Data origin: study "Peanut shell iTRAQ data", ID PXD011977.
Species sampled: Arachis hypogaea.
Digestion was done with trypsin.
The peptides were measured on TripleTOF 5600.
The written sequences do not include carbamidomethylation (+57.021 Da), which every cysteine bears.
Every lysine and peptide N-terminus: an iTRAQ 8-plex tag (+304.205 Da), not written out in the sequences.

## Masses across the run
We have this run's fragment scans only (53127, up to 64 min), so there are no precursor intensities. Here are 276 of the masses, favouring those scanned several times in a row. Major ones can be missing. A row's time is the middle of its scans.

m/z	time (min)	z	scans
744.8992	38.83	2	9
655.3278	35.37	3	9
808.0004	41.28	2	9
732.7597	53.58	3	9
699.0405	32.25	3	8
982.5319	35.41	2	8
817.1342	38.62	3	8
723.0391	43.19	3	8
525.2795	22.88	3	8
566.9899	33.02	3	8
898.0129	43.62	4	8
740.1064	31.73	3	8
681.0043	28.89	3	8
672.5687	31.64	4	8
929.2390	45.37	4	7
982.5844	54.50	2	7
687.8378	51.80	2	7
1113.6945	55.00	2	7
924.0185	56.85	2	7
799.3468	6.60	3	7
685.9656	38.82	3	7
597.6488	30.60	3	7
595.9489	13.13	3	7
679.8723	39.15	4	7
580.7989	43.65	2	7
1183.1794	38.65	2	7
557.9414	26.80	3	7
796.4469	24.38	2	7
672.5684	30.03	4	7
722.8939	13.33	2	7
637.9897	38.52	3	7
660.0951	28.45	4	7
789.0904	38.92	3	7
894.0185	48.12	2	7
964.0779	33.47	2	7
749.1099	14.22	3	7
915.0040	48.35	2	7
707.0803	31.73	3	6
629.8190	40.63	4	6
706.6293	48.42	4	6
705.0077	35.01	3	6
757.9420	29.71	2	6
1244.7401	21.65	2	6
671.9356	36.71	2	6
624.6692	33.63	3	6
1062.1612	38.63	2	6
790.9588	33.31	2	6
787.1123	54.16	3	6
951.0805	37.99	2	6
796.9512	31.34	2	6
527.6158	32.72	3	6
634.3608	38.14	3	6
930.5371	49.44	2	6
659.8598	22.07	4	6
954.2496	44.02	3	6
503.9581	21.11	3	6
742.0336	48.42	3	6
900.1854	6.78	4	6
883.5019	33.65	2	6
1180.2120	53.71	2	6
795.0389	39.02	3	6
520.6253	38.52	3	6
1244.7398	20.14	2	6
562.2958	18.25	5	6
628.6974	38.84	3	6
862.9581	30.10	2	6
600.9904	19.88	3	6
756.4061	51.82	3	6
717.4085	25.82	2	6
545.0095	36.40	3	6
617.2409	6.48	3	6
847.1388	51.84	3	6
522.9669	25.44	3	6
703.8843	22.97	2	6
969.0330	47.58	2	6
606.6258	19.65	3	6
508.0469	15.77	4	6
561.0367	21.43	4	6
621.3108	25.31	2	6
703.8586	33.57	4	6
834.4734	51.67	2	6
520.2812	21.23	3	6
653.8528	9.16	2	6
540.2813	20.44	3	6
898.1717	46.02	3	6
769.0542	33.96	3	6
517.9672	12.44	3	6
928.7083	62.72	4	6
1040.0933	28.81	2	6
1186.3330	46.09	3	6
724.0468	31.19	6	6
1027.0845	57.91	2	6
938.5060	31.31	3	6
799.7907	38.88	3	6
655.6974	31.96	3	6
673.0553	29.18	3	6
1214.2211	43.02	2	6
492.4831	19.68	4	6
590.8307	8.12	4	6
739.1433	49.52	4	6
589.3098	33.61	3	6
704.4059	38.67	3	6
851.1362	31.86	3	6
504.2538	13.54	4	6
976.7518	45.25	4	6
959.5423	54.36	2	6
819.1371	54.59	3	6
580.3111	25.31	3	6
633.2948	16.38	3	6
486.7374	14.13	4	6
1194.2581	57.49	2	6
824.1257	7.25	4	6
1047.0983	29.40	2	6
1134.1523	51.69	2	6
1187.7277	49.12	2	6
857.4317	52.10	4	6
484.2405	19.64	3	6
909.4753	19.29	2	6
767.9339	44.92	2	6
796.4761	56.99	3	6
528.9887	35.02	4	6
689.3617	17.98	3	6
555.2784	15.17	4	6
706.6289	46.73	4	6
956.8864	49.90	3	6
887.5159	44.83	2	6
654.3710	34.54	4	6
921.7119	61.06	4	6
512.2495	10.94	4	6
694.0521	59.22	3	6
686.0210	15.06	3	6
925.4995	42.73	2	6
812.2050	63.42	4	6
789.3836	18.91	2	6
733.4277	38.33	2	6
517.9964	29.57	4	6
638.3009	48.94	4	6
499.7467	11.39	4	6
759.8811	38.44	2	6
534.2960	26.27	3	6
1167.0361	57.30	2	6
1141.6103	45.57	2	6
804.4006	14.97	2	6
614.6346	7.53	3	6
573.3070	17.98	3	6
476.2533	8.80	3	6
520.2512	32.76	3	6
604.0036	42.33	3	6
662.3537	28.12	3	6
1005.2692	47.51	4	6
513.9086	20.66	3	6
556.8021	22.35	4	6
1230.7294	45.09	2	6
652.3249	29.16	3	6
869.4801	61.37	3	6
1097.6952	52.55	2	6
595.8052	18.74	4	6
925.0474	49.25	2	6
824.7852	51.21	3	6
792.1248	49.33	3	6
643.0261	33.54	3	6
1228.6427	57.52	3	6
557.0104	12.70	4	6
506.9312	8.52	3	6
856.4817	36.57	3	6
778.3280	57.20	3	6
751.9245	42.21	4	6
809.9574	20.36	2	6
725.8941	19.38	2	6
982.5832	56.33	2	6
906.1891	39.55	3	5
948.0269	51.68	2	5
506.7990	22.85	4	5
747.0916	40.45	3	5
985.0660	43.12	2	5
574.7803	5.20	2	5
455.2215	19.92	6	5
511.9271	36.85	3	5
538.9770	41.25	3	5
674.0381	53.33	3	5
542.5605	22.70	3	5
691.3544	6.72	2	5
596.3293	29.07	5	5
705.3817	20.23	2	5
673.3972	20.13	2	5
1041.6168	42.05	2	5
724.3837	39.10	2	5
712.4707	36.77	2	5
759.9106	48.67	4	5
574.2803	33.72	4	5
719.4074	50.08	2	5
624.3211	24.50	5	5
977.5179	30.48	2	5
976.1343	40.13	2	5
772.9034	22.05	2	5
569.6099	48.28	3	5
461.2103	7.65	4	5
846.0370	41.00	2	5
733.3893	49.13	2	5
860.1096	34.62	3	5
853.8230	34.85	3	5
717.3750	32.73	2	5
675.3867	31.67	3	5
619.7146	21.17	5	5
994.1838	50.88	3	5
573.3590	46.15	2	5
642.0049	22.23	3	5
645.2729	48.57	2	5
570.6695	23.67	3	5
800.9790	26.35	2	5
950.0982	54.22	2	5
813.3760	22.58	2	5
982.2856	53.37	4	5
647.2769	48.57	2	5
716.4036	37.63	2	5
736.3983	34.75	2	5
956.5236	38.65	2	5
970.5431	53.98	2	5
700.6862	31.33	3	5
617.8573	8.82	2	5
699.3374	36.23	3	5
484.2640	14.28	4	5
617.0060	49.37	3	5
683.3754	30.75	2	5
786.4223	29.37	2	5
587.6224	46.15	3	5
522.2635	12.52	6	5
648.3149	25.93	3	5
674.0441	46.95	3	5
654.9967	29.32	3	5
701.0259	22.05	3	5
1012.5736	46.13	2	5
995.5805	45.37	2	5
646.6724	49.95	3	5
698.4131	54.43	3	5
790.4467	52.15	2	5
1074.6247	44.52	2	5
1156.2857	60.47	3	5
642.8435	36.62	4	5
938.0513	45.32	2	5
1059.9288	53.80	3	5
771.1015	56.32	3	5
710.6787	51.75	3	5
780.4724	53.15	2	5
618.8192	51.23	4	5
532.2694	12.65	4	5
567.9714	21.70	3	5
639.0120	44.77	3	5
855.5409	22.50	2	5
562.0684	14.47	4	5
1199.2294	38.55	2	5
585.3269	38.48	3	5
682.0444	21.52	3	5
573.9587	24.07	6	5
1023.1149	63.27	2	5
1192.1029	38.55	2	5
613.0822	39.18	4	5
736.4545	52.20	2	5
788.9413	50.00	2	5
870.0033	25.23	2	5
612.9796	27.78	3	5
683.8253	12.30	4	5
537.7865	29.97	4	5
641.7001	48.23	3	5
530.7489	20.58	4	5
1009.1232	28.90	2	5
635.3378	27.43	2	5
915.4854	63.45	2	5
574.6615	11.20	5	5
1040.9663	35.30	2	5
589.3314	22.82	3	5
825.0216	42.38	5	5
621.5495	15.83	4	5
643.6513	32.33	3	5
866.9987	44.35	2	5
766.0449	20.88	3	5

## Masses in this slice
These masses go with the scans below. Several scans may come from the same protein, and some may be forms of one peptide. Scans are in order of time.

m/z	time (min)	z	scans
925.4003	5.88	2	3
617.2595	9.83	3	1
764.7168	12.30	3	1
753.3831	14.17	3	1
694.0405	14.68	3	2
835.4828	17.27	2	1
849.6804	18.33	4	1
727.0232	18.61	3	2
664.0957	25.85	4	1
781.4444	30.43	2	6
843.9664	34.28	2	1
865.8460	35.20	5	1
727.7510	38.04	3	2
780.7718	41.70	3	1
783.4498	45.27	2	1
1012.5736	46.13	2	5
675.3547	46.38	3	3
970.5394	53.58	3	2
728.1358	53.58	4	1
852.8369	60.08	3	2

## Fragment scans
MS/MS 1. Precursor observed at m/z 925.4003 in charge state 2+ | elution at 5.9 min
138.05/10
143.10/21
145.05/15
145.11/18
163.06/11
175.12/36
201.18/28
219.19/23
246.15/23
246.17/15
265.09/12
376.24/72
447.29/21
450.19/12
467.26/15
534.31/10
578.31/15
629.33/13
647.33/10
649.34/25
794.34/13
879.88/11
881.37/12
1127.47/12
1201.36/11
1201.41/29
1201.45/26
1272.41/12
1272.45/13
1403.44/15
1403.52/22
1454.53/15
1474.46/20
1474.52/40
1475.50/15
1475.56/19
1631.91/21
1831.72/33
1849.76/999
What each peak is: 175.12: y1, 376.24: b1, 447.29: b2, 534.31: b3, 649.34: b4, 794.34: y6, 881.37: y7, 1127.47: b8, 1201.41: y9, 1474.52: y12, 1849.76: precursor
Possible sequences:
  AASDCCSACICDR (prob. 99%)
Source protein: Bowman-Birk type proteinase inhibitor B-II (P01067)

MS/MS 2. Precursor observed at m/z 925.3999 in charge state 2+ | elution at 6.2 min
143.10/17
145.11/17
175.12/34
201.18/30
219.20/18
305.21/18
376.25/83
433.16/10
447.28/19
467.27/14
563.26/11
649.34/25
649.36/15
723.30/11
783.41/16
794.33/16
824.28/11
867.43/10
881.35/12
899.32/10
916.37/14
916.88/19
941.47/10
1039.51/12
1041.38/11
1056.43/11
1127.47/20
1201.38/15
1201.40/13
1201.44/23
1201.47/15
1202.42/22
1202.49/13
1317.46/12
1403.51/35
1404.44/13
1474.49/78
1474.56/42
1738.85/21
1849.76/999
Same precursor as scan 1 and at about the same time. Recurring here: scan 1's b1, b4, b8, y1, y6, y7 and y12.
What each peak is: 175.12: y1, 376.25: b1, 433.16: y3-NH3, 447.28: b2, 563.26: y4, 649.34: b4, 723.30: y5, 794.33: y6, 881.35: y7, 916.37: precursor-H2O²⁺, 916.88: precursor-NH3²⁺, 1041.38: y8, 1056.43: b7, 1127.47: b8, 1201.44: y9, 1474.49: y12
Possible sequences:
  AASDCCSACICDR (prob. 99%)
Source protein: Bowman-Birk type proteinase inhibitor B-II (P01067)

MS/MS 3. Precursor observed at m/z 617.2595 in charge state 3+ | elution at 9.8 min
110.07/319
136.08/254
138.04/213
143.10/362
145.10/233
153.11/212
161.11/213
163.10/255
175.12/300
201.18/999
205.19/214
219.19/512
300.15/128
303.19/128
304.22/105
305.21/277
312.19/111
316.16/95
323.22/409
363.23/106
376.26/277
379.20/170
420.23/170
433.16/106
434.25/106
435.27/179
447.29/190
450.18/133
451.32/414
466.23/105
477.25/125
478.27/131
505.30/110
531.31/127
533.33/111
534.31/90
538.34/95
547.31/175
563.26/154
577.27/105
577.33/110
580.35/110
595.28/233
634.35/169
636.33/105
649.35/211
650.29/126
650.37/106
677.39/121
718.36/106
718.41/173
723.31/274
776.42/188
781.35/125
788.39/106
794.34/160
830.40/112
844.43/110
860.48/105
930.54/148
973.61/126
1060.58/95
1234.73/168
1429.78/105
Same neutral mass as scan 2, at another charge, but 4 min later. The peaks in common include scan 2's b2, b4, y1, y4 and y6.
What each peak is: 175.12: y1, 433.16: y3-NH3, 447.29: b2, 450.18: y3, 534.31: b3, 563.26: y4, 649.35: b4, 794.34: y6
Possible sequences:
  AASDCCSACICDR (prob. 90%)
Source protein: Bowman-Birk type proteinase inhibitor B-II (P01067)

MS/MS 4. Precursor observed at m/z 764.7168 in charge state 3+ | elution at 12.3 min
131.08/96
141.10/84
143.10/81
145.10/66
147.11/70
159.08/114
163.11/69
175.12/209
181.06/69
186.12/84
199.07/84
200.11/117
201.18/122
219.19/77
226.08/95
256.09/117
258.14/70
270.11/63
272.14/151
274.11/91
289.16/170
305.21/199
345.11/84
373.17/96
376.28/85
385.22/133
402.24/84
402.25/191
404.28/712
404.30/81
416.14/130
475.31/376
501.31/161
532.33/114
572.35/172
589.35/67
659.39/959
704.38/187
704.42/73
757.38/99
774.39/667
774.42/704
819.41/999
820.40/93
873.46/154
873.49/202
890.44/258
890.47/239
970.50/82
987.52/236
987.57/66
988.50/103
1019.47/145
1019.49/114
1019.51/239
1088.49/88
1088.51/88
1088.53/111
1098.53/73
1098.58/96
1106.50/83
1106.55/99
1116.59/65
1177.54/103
What each peak is: 131.08: SA-CO internal, 159.08: SA internal, 175.12: y1, 258.14: SAV internal, 272.14: y2-NH3, 289.16: y2, 376.28: a1, 385.22: y3-NH3, 402.25: y3, 404.28: b1, 475.31: b2, 501.31: y4, 532.33: b3, 572.35: y5, 589.35: b4, 659.39: y6, 704.38: b5, 757.38: y7-NH3, 774.42: y7, 819.41: b6, 873.49: y8, 890.44: b7, 970.50: y9-NH3, 987.52: y9, 1019.49: b8, 1088.51: b9-H2O, 1106.55: b9
Possible sequences:
  VAGGDDAESAQNVN(deam)SAVLNR (prob. 99%)
Source protein: AIG1-type G domain-containing protein (Ahy_B03g063372, A0A444ZX02)

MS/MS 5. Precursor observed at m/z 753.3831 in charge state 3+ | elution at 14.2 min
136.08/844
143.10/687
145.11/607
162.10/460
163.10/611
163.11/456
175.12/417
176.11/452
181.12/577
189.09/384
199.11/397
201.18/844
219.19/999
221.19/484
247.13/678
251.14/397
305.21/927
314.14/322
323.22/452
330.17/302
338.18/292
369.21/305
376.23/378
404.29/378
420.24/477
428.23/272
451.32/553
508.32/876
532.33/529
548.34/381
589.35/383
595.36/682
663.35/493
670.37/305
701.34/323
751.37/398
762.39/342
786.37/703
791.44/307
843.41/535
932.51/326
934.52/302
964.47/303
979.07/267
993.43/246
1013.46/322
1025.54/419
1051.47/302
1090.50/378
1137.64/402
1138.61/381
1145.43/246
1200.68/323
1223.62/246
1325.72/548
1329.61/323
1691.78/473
What each peak is: nothing assigned
Possible sequences: none found

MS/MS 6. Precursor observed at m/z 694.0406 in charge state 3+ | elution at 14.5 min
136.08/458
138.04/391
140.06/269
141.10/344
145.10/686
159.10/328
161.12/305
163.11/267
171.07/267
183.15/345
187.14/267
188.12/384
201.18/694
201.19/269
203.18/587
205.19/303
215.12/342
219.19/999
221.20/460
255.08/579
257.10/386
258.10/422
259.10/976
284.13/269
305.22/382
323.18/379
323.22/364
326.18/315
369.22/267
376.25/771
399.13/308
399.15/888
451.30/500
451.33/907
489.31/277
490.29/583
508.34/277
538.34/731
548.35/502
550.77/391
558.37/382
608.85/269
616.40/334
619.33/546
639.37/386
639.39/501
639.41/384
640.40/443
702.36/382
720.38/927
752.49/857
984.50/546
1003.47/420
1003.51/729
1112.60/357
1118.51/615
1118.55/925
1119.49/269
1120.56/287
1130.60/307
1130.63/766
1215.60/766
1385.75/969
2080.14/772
What each peak is: 399.15: PGED internal, 490.29: b2, 538.34: y2, 619.33: b3, 639.39: y3, 702.36: b4-H2O, 720.38: b4, 752.49: y4, 1003.51: b7, 1118.51: b8, 1215.60: b9
Possible sequences:
  GQETPGEDPLLTSK (prob. 99%)
Source protein: Fibronectin type III-like domain-containing protein (Ahy_B03g062198, A0A444ZTH0)

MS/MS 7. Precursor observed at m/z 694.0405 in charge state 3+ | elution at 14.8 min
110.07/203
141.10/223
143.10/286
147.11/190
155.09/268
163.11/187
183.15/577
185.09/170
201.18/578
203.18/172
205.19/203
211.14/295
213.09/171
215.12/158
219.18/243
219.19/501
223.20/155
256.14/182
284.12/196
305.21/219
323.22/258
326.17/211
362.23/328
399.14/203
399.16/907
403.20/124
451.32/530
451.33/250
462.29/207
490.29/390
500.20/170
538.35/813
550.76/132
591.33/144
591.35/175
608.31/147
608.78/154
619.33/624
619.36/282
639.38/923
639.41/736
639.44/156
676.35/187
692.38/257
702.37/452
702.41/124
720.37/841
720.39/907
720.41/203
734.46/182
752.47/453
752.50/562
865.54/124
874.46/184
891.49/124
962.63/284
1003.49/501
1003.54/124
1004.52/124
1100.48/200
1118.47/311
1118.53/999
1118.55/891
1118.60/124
Same precursor as scan 6 and at about the same time. Shared peaks include that scan's b2, b3, b4, b7, b8, y2 and y4.
What each peak is: 305.21: intact tag, 326.17: DPL internal, 362.23: b1, 451.32: y1, 462.29: a2, 490.29: b2, 538.35: y2, 591.35: a3, 619.33: b3, 702.37: b4-H2O, 720.39: b4, 734.46: y4-H2O, 752.47: y4, 874.46: b6, 962.63: y6, 1003.49: b7, 1118.53: b8
Possible sequences:
  GQETPGEDPLLTSK (prob. 99%)
Source protein: Fibronectin type III-like domain-containing protein (Ahy_B03g062198, A0A444ZTH0)

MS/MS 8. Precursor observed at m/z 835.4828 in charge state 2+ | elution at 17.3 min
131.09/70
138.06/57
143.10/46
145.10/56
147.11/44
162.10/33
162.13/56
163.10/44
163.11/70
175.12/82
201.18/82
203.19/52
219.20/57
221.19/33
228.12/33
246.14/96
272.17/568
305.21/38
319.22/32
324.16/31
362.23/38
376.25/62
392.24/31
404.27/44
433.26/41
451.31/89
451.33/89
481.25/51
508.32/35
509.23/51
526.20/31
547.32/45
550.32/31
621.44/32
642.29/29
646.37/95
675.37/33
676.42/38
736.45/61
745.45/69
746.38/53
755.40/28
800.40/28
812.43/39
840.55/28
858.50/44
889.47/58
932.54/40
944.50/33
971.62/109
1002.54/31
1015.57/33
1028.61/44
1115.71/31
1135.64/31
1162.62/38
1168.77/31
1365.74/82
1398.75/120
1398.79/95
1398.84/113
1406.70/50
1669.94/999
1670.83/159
What each peak is: 175.12: y1, 272.17: y2, 305.21: intact tag, 362.23: b1, 547.32: b3, 646.37: b4, 745.45: b5, 812.43: y8, 971.62: b7, 1398.79: b12
Possible sequences:
  GGQVVLLGSAPDPR (prob. 99%)
Source protein: starch synthase (Ahy_A01g000799, A0A445EL48)

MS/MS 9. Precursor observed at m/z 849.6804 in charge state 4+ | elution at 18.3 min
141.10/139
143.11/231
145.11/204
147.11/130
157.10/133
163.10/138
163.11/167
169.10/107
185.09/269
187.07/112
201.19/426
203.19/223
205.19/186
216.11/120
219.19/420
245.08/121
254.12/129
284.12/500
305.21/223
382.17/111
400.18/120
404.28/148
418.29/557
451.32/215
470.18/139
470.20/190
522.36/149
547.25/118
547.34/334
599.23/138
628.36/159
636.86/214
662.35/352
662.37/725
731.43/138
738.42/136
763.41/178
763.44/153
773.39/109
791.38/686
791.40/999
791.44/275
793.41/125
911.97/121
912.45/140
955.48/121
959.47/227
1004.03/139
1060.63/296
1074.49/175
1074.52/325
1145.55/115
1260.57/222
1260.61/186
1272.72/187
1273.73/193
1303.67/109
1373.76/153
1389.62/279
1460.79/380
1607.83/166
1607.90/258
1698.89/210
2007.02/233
What each peak is: 169.10: PA internal, 284.12: PAD internal, 418.29: b1, 451.32: y1, 522.36: y2, 547.25: PSSQF internal, 547.34: b2, 628.36: y9-NH3²⁺, 636.86: y9²⁺, 662.37: b3, 763.41: a4, 773.39: b4-H2O, 791.40: b4, 911.97: y14²⁺, 955.48: y15²⁺, 1004.03: y16²⁺, 1060.63: y7, 1074.52: b7, 1145.55: b8, 1260.57: b9, 1272.72: y9, 1373.76: y10, 1389.62: b10, 1460.79: y11, 1607.90: y12, 2007.02: y16
Possible sequences:
  LEDEPADADEPSSQFSTPDGDRPIAK (prob. 99%)
Source protein: AIG1-type G domain-containing protein (Ahy_B03g063372, A0A444ZX02)

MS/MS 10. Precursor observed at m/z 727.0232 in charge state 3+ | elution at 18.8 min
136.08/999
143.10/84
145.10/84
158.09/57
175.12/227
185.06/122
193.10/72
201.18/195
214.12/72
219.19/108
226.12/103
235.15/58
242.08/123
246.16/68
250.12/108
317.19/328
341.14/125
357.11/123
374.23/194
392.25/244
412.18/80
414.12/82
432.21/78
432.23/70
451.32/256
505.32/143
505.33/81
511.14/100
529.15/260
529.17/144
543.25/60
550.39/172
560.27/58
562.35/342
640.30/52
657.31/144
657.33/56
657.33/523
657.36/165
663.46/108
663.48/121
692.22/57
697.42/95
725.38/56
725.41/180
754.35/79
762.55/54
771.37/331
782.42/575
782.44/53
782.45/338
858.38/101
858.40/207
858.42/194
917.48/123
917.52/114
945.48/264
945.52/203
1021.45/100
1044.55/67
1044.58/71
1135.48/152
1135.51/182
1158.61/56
What each peak is: 136.08: imm(Y), 158.09: y1-NH3, 175.12: y1, 214.12: VN internal, 226.12: PQ internal, 246.16: y2, 317.19: y3, 341.14: PQD internal, 392.25: b1, 412.18: PQDA internal, 432.21: y4, 505.33: b2, 543.25: y5-NH3, 560.27: y5, 562.35: b3, 640.30: y6-NH3, 657.33: y6, 697.42: a4, 725.41: b4, 754.35: y7-NH3, 771.37: y7, 782.44: b5, 858.40: y8, 945.52: b6, 1044.58: b7, 1135.51: y10, 1158.61: b8
Possible sequences:
  SLGYGYVNYSNPQDAAR (prob. 99%)
Source protein: Polyadenylate-binding protein (Ahy_A06g030930, A0A445CXW8)

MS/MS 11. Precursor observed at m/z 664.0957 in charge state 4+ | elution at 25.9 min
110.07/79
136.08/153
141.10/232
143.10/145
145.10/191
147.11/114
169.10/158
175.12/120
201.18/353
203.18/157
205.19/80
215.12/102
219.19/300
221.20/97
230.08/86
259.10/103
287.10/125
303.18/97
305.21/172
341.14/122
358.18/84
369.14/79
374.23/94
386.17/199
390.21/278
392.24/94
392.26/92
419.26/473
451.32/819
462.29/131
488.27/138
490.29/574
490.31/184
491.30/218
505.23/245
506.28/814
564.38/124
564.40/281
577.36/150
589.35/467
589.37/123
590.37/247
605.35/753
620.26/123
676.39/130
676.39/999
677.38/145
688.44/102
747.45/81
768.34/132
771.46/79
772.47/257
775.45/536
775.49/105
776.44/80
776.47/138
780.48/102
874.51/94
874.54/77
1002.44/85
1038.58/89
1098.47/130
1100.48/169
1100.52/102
What each peak is: 305.21: intact tag, 392.24: b1, 451.32: y1, 488.27: b2-H2O, 506.28: b2, 564.40: y2, 577.36: a3, 605.35: b3, 676.39: b4, 775.45: b5, 780.48: y4, 874.54: b6, 1038.58: y6
Possible sequences:
  SNVAVVGDNVEQVEESEIK (prob. 99%)
Source protein: AIG1-type G domain-containing protein (Ahy_B03g063372, A0A444ZX02)

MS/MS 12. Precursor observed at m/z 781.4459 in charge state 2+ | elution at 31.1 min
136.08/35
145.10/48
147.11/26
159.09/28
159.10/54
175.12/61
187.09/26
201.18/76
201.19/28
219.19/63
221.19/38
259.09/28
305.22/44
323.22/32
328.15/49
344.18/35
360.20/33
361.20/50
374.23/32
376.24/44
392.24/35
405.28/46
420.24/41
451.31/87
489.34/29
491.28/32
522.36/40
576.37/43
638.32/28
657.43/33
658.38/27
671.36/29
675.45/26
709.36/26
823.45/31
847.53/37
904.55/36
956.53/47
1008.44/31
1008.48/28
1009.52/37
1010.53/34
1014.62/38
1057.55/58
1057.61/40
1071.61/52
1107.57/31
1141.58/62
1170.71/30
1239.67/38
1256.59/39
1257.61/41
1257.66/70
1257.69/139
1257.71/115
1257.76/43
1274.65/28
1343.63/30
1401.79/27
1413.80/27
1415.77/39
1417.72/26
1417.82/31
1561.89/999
What each peak is: 159.09: imm(W), 175.12: y1, 344.18: y2-NH3, 361.20: y2, 847.53: b6, 904.55: b7, 956.53: y9
Possible sequences:
  SITGALGPSIWR (prob. 90%)
Source protein: AIG1-type G domain-containing protein (Ahy_B03g063372, A0A444ZX02)

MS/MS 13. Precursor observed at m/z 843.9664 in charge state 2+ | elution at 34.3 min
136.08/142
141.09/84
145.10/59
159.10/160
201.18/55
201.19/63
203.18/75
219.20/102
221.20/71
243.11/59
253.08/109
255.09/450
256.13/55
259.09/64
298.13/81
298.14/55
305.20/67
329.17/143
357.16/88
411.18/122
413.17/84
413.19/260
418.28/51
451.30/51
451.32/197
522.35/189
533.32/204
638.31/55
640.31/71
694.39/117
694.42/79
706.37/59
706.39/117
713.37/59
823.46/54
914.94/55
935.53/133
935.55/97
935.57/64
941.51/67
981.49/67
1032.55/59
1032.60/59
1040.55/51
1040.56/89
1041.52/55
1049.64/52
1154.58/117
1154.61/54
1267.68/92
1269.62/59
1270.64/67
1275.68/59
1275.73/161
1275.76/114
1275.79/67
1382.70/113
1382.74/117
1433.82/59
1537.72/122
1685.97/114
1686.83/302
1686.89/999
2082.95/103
What each peak is: 136.08: imm(Y), 533.32: b2, 706.39: y6, 1041.52: y9, 1154.58: y10, 1269.62: y11
Possible sequences:
  LDIYGDASYLPR (prob. 70%)
  another sequence or form (prob. 30%)
Source protein: CNH domain-containing protein (Ahy_Scaffold1g106769, A0A444WS48), if the peptide is right

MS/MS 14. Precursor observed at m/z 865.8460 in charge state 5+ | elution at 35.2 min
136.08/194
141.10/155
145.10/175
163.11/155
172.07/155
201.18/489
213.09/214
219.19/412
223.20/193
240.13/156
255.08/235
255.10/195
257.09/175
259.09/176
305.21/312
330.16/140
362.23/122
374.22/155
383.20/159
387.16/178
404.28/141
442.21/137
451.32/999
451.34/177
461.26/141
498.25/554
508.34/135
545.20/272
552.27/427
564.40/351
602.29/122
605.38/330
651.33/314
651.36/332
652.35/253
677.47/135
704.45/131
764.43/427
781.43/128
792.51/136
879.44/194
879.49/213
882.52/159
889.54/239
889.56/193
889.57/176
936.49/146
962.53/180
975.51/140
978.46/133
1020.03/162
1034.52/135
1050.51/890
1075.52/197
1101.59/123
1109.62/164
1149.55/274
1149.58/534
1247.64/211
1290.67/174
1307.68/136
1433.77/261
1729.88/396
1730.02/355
What each peak is: 136.08: imm(Y), 305.21: intact tag, 451.32: y1, 545.20: PTCAD internal, 552.27: b2, 564.40: y2, 764.43: b4, 792.51: y4, 879.44: b5, 889.57: y5, 936.49: b6, 1050.51: b7, 1149.58: b8, 1307.68: b10, 1433.77: y10
Possible sequences:
  SCVIDGNVASVMCSYNQVNGKPTCADPDLLK (prob. 90%)
Source protein: Fibronectin type III-like domain-containing protein (Ahy_B03g062198, A0A444ZTH0)

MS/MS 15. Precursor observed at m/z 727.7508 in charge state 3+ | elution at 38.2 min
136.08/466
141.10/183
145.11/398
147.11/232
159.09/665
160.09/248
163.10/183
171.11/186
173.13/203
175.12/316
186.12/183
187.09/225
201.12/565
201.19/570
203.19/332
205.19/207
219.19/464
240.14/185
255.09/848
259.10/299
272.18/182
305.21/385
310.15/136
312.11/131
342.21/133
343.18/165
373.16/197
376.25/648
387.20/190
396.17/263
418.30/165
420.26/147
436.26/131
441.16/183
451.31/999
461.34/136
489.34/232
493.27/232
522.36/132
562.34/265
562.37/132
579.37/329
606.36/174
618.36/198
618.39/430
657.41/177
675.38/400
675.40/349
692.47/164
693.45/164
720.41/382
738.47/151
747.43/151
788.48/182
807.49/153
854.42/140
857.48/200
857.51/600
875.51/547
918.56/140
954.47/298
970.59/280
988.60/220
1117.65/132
What each peak is: 305.21: intact tag, 376.25: b1, 451.31: y1, 461.34: a2, 489.34: b2, 579.37: y2, 675.40: b4, 692.47: y3, 788.48: b5, 807.49: y4, 857.51: b6-H2O, 875.51: b6, 970.59: b7-H2O, 988.60: b7, 1117.65: b8
Possible sequences:
  ALEGLSIESGLDLQK (prob. 99%)
Source protein: ubiquitinyl hydrolase 1 (Ahy_A05g021852, A0A444YX62)

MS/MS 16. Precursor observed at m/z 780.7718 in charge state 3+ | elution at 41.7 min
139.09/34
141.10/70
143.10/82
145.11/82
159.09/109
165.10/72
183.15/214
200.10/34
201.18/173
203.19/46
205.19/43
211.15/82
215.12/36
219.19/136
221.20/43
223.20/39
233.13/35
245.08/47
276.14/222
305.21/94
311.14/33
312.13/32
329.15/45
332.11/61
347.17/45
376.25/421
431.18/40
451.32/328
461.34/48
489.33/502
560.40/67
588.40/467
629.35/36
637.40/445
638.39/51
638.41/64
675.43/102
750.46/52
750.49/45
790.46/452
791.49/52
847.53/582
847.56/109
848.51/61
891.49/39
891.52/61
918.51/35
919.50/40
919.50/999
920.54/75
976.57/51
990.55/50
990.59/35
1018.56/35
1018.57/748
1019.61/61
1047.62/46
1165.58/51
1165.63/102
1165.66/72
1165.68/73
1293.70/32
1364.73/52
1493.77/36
What each peak is: 159.09: imm(W), 200.10: QA internal, 305.21: intact tag, 332.11: SDE internal, 347.17: FQA internal, 376.25: b1, 451.32: y1, 461.34: a2, 489.33: b2, 560.40: a3, 588.40: b3, 637.40: y2, 675.43: b4, 750.49: y3, 790.46: b5, 847.53: y4, 919.50: b6, 976.57: y5, 1018.57: b7, 1047.62: y6, 1165.63: b8, 1293.70: b9, 1364.73: b10, 1493.77: b11
Possible sequences:
  ALVSDEVFQAEPIWK (prob. 99%)
Source protein: 2-isopropylmalate synthase (Ahy_B09g099473, A0A444XTV0)

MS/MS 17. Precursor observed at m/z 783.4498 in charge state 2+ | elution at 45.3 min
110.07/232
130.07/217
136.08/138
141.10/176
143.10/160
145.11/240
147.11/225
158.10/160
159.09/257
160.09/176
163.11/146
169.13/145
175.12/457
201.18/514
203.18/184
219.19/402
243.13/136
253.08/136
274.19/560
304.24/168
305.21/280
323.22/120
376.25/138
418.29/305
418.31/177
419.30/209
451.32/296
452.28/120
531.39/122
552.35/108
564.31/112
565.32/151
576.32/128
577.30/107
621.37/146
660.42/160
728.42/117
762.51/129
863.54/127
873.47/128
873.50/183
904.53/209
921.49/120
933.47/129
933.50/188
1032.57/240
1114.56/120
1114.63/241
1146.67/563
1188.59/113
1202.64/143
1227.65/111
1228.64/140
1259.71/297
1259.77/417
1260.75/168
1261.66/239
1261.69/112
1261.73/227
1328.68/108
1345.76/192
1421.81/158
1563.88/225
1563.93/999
What each peak is: 158.10: y1-NH3, 175.12: y1, 274.19: y2, 452.28: b1, 863.54: b5, 873.47: y8, 1114.63: y10
Possible sequences:
  FLQGLLSNDVR (prob. 90%)
Source protein: CAF17 C-terminal domain-containing protein (Ahy_B05g079077, A0A444Z8X5)

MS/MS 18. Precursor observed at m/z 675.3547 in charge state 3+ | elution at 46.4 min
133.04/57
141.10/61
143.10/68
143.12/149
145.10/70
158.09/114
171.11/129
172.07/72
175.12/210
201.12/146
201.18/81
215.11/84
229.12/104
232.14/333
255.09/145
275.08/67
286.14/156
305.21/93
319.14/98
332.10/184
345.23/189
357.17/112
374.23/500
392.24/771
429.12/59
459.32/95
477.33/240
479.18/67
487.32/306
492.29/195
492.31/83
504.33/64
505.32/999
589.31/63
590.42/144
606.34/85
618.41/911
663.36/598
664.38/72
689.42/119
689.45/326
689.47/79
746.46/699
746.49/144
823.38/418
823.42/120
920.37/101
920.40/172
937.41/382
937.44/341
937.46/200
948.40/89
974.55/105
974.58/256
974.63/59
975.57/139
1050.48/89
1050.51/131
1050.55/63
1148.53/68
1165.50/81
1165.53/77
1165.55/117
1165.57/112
What each peak is: 133.04: imm(C(cam)), 143.12: GL-CO internal, 158.09: y1-NH3, 171.11: GL internal, 175.12: y1, 201.12: LD-CO internal, 215.11: y2-NH3, 229.12: LD internal, 232.14: y2, 305.21: intact tag, 319.14: GNF internal, 345.23: y3, 357.17: AGLD internal, 392.24: b1, 477.33: a2, 487.32: b2-H2O, 492.29: y4, 505.32: b2, 589.31: y5-NH3, 590.42: a3, 606.34: y5, 618.41: b3, 663.36: y6, 689.45: b4, 746.46: b5, 823.38: y7, 920.40: y8-NH3, 937.44: y8, 974.58: b7, 1050.51: y9, 1148.53: y10-NH3, 1165.55: y10
Possible sequences:
  SILAGLDLNCGNFLGR (prob. 99%)
Source protein: Fibronectin type III-like domain-containing protein (Ahy_B03g062198, A0A444ZTH0)

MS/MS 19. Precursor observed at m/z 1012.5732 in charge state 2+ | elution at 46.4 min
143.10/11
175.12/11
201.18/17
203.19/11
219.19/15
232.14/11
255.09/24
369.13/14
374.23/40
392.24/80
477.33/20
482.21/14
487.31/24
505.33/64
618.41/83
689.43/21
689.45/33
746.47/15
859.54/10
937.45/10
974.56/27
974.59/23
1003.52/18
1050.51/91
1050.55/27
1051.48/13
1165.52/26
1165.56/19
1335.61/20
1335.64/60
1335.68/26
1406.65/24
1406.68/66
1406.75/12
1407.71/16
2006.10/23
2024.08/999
Same neutral mass as scan 18, at another charge and at about the same time. The peaks in common include that scan's b4, b5, b7, y1, y2, y8, y9 and y10.
What each peak is: 175.12: y1, 232.14: y2, 392.24: b1, 477.33: a2, 487.31: b2-H2O, 505.33: b2, 618.41: b3, 689.45: b4, 746.47: b5, 859.54: b6, 937.45: y8, 974.59: b7, 1050.51: y9, 1165.56: y10, 1335.64: y12, 1406.68: y13, 2024.08: precursor
Possible sequences:
  SILAGLDLNCGNFLGR (prob. 99%)
Source protein: Fibronectin type III-like domain-containing protein (Ahy_B03g062198, A0A444ZTH0)

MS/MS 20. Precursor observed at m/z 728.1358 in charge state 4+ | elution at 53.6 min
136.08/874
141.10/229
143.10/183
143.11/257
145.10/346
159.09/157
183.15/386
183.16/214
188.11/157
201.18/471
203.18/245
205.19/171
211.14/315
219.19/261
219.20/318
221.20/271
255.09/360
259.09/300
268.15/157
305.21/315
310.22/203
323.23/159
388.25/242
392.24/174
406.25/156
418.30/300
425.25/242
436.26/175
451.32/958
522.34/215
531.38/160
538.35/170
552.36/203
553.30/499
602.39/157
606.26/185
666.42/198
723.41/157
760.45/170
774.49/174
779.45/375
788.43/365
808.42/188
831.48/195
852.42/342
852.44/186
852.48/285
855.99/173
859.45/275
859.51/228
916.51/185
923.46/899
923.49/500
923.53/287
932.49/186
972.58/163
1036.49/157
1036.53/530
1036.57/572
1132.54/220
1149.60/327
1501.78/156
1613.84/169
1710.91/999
What each peak is: 136.08: imm(Y), 305.21: intact tag, 406.25: b1, 451.32: y1, 553.30: b2, 723.41: b4, 779.45: y5, 852.44: b5, 916.51: y6, 923.49: b6, 1036.57: b7, 1710.91: y13
Possible sequences:
  TM(ox)LGEALYPLVDQLEHDAAAK (prob. 99%)
Source protein: Polyadenylate-binding protein (Ahy_A06g030930, A0A445CXW8)

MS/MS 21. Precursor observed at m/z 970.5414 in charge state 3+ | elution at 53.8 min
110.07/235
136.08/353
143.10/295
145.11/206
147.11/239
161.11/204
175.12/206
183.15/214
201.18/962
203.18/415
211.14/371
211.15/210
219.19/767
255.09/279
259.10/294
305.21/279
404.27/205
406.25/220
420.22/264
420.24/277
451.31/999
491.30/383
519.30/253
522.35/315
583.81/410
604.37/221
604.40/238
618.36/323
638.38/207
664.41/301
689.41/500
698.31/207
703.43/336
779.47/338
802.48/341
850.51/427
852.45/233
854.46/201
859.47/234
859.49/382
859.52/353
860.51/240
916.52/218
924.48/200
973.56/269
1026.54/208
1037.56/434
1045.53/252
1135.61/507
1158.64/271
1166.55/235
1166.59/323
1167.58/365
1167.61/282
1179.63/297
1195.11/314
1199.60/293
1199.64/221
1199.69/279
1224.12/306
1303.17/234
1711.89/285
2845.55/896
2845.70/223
The same neutral mass as scan 20, in a different charge state and at about the same time. Recurring here: that scan's b5, y1 and y6.
What each peak is: 110.07: imm(H), 305.21: intact tag, 451.31: y1, 522.35: y2, 638.38: a3, 779.47: y5, 852.45: b5, 916.52: y6, 1158.64: y8, 1199.64: b8
Possible sequences:
  TM(ox)LGEALYPLVDQLEHDAAAK (prob. 90%)
Source protein: Polyadenylate-binding protein (Ahy_A06g030930, A0A445CXW8)

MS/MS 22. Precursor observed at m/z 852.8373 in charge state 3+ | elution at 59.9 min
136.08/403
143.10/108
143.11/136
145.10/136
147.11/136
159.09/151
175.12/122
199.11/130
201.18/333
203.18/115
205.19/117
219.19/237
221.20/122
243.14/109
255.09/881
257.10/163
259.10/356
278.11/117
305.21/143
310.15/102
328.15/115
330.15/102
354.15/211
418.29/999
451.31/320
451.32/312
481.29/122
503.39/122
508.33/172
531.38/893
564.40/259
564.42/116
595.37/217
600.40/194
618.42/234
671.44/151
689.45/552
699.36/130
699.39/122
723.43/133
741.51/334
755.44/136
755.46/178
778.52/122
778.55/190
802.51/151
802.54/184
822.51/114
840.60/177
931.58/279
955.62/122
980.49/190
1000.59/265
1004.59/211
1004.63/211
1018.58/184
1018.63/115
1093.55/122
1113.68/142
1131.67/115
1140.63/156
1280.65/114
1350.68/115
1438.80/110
What each peak is: 136.08: imm(Y), 278.11: YN internal, 328.15: PET internal, 418.29: b1, 451.32: y1, 503.39: a2, 531.38: b2, 564.40: y2, 600.40: b3-H2O, 618.42: b3, 671.44: b4-H2O, 689.45: b4, 778.52: y4, 802.54: b5, 931.58: b6, 1000.59: b7-H2O, 1004.63: y6, 1113.68: b8-H2O, 1131.67: b8, 1438.80: b11
Possible sequences:
  LLSALESISGYNPETLLK (prob. 99%)
Source protein: CNH domain-containing protein (Ahy_Scaffold1g106769, A0A444WS48)

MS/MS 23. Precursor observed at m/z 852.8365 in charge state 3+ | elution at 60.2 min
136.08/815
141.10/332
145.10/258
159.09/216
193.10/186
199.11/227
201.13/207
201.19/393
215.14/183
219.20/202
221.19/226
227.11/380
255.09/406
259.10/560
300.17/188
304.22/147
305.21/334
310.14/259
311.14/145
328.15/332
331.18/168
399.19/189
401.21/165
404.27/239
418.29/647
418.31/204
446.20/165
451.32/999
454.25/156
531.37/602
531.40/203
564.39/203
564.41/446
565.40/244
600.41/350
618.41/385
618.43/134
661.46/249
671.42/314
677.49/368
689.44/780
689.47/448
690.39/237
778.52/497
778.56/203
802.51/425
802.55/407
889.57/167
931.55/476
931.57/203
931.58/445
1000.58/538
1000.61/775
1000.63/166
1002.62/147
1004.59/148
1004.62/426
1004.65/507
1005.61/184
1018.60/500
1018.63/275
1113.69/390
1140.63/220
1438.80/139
Same precursor as scan 22 and at about the same time. The peaks in common include that scan's b3, b4, b6, b11, y1, y2, y4 and y6.
What each peak is: 136.08: imm(Y), 328.15: PET internal, 418.29: b1, 451.32: y1, 531.37: b2, 564.39: y2, 600.41: b3-H2O, 618.41: b3, 671.42: b4-H2O, 677.49: y3, 689.44: b4, 778.52: y4, 889.57: y5-H2O, 931.58: b6, 1000.61: b7-H2O, 1004.62: y6, 1018.60: b7, 1438.80: b11
Possible sequences:
  LLSALESISGYNPETLLK (prob. 99%)
Source protein: CNH domain-containing protein (Ahy_Scaffold1g106769, A0A444WS48)

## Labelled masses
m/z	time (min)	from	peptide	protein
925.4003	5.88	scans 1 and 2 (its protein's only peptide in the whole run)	AASDCCSACICDR	Bowman-Birk type proteinase inhibitor B-II (P01067) (rests on one peptide)
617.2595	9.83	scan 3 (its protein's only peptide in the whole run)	AASDCCSACICDR	Bowman-Birk type proteinase inhibitor B-II (P01067) (rests on one peptide)
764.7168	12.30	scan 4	VAGGDDAESAQNVN(deam)SAVLNR	AIG1-type G domain-containing protein (A0A444ZX02)
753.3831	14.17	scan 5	unlabelled	-
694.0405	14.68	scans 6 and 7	GQETPGEDPLLTSK	Fibronectin type III-like domain-containing protein (A0A444ZTH0)
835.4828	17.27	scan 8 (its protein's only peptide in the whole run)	GGQVVLLGSAPDPR	starch synthase (A0A445EL48) (rests on one peptide)
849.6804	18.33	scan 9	LEDEPADADEPSSQFSTPDGDRPIAK	AIG1-type G domain-containing protein (A0A444ZX02)
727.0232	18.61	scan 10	SLGYGYVNYSNPQDAAR	Polyadenylate-binding protein (A0A445CXW8)
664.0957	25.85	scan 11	SNVAVVGDNVEQVEESEIK	AIG1-type G domain-containing protein (A0A444ZX02)
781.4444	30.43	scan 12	SITGALGPSIWR	AIG1-type G domain-containing protein (A0A444ZX02)
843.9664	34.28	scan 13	LDIYGDASYLPR (uncertain)	CNH domain-containing protein (A0A444WS48), if the peptide is right
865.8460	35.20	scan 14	SCVIDGNVASVMCSYNQVNGKPTCADPDLLK	Fibronectin type III-like domain-containing protein (A0A444ZTH0)
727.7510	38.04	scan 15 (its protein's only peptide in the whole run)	ALEGLSIESGLDLQK	ubiquitinyl hydrolase 1 (A0A444YX62) (rests on one peptide)
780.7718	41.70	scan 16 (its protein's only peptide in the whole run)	ALVSDEVFQAEPIWK	2-isopropylmalate synthase (A0A444XTV0) (rests on one peptide)
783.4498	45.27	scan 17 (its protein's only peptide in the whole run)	FLQGLLSNDVR	CAF17 C-terminal domain-containing protein (A0A444Z8X5) (rests on one peptide)
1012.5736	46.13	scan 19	SILAGLDLNCGNFLGR	Fibronectin type III-like domain-containing protein (A0A444ZTH0)
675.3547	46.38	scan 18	SILAGLDLNCGNFLGR	Fibronectin type III-like domain-containing protein (A0A444ZTH0)
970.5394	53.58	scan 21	TM(ox)LGEALYPLVDQLEHDAAAK	Polyadenylate-binding protein (A0A445CXW8)
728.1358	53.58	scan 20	TM(ox)LGEALYPLVDQLEHDAAAK	Polyadenylate-binding protein (A0A445CXW8)
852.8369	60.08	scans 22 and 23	LLSALESISGYNPETLLK	CNH domain-containing protein (A0A444WS48)

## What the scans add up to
- Scans 4, 9, 11 and 12: 4 peptides of AIG1-type G domain-containing protein (Ahy_B03g063372, A0A444ZX02). These scans cover residues 86-111, 255-273, 301-320 and 681-692 of its 1219 residues.
- Scans 6, 7, 14, 18 and 19: 3 peptides of Fibronectin type III-like domain-containing protein (Ahy_B03g062198, A0A444ZTH0). These scans cover residues 192-205, 269-299 and 339-354 of its 786 residues.
- Scans 10, 20 and 21: 2 peptides of Polyadenylate-binding protein (Ahy_A06g030930, A0A445CXW8). These scans cover residues 82-98 and 580-600 of its 659 residues.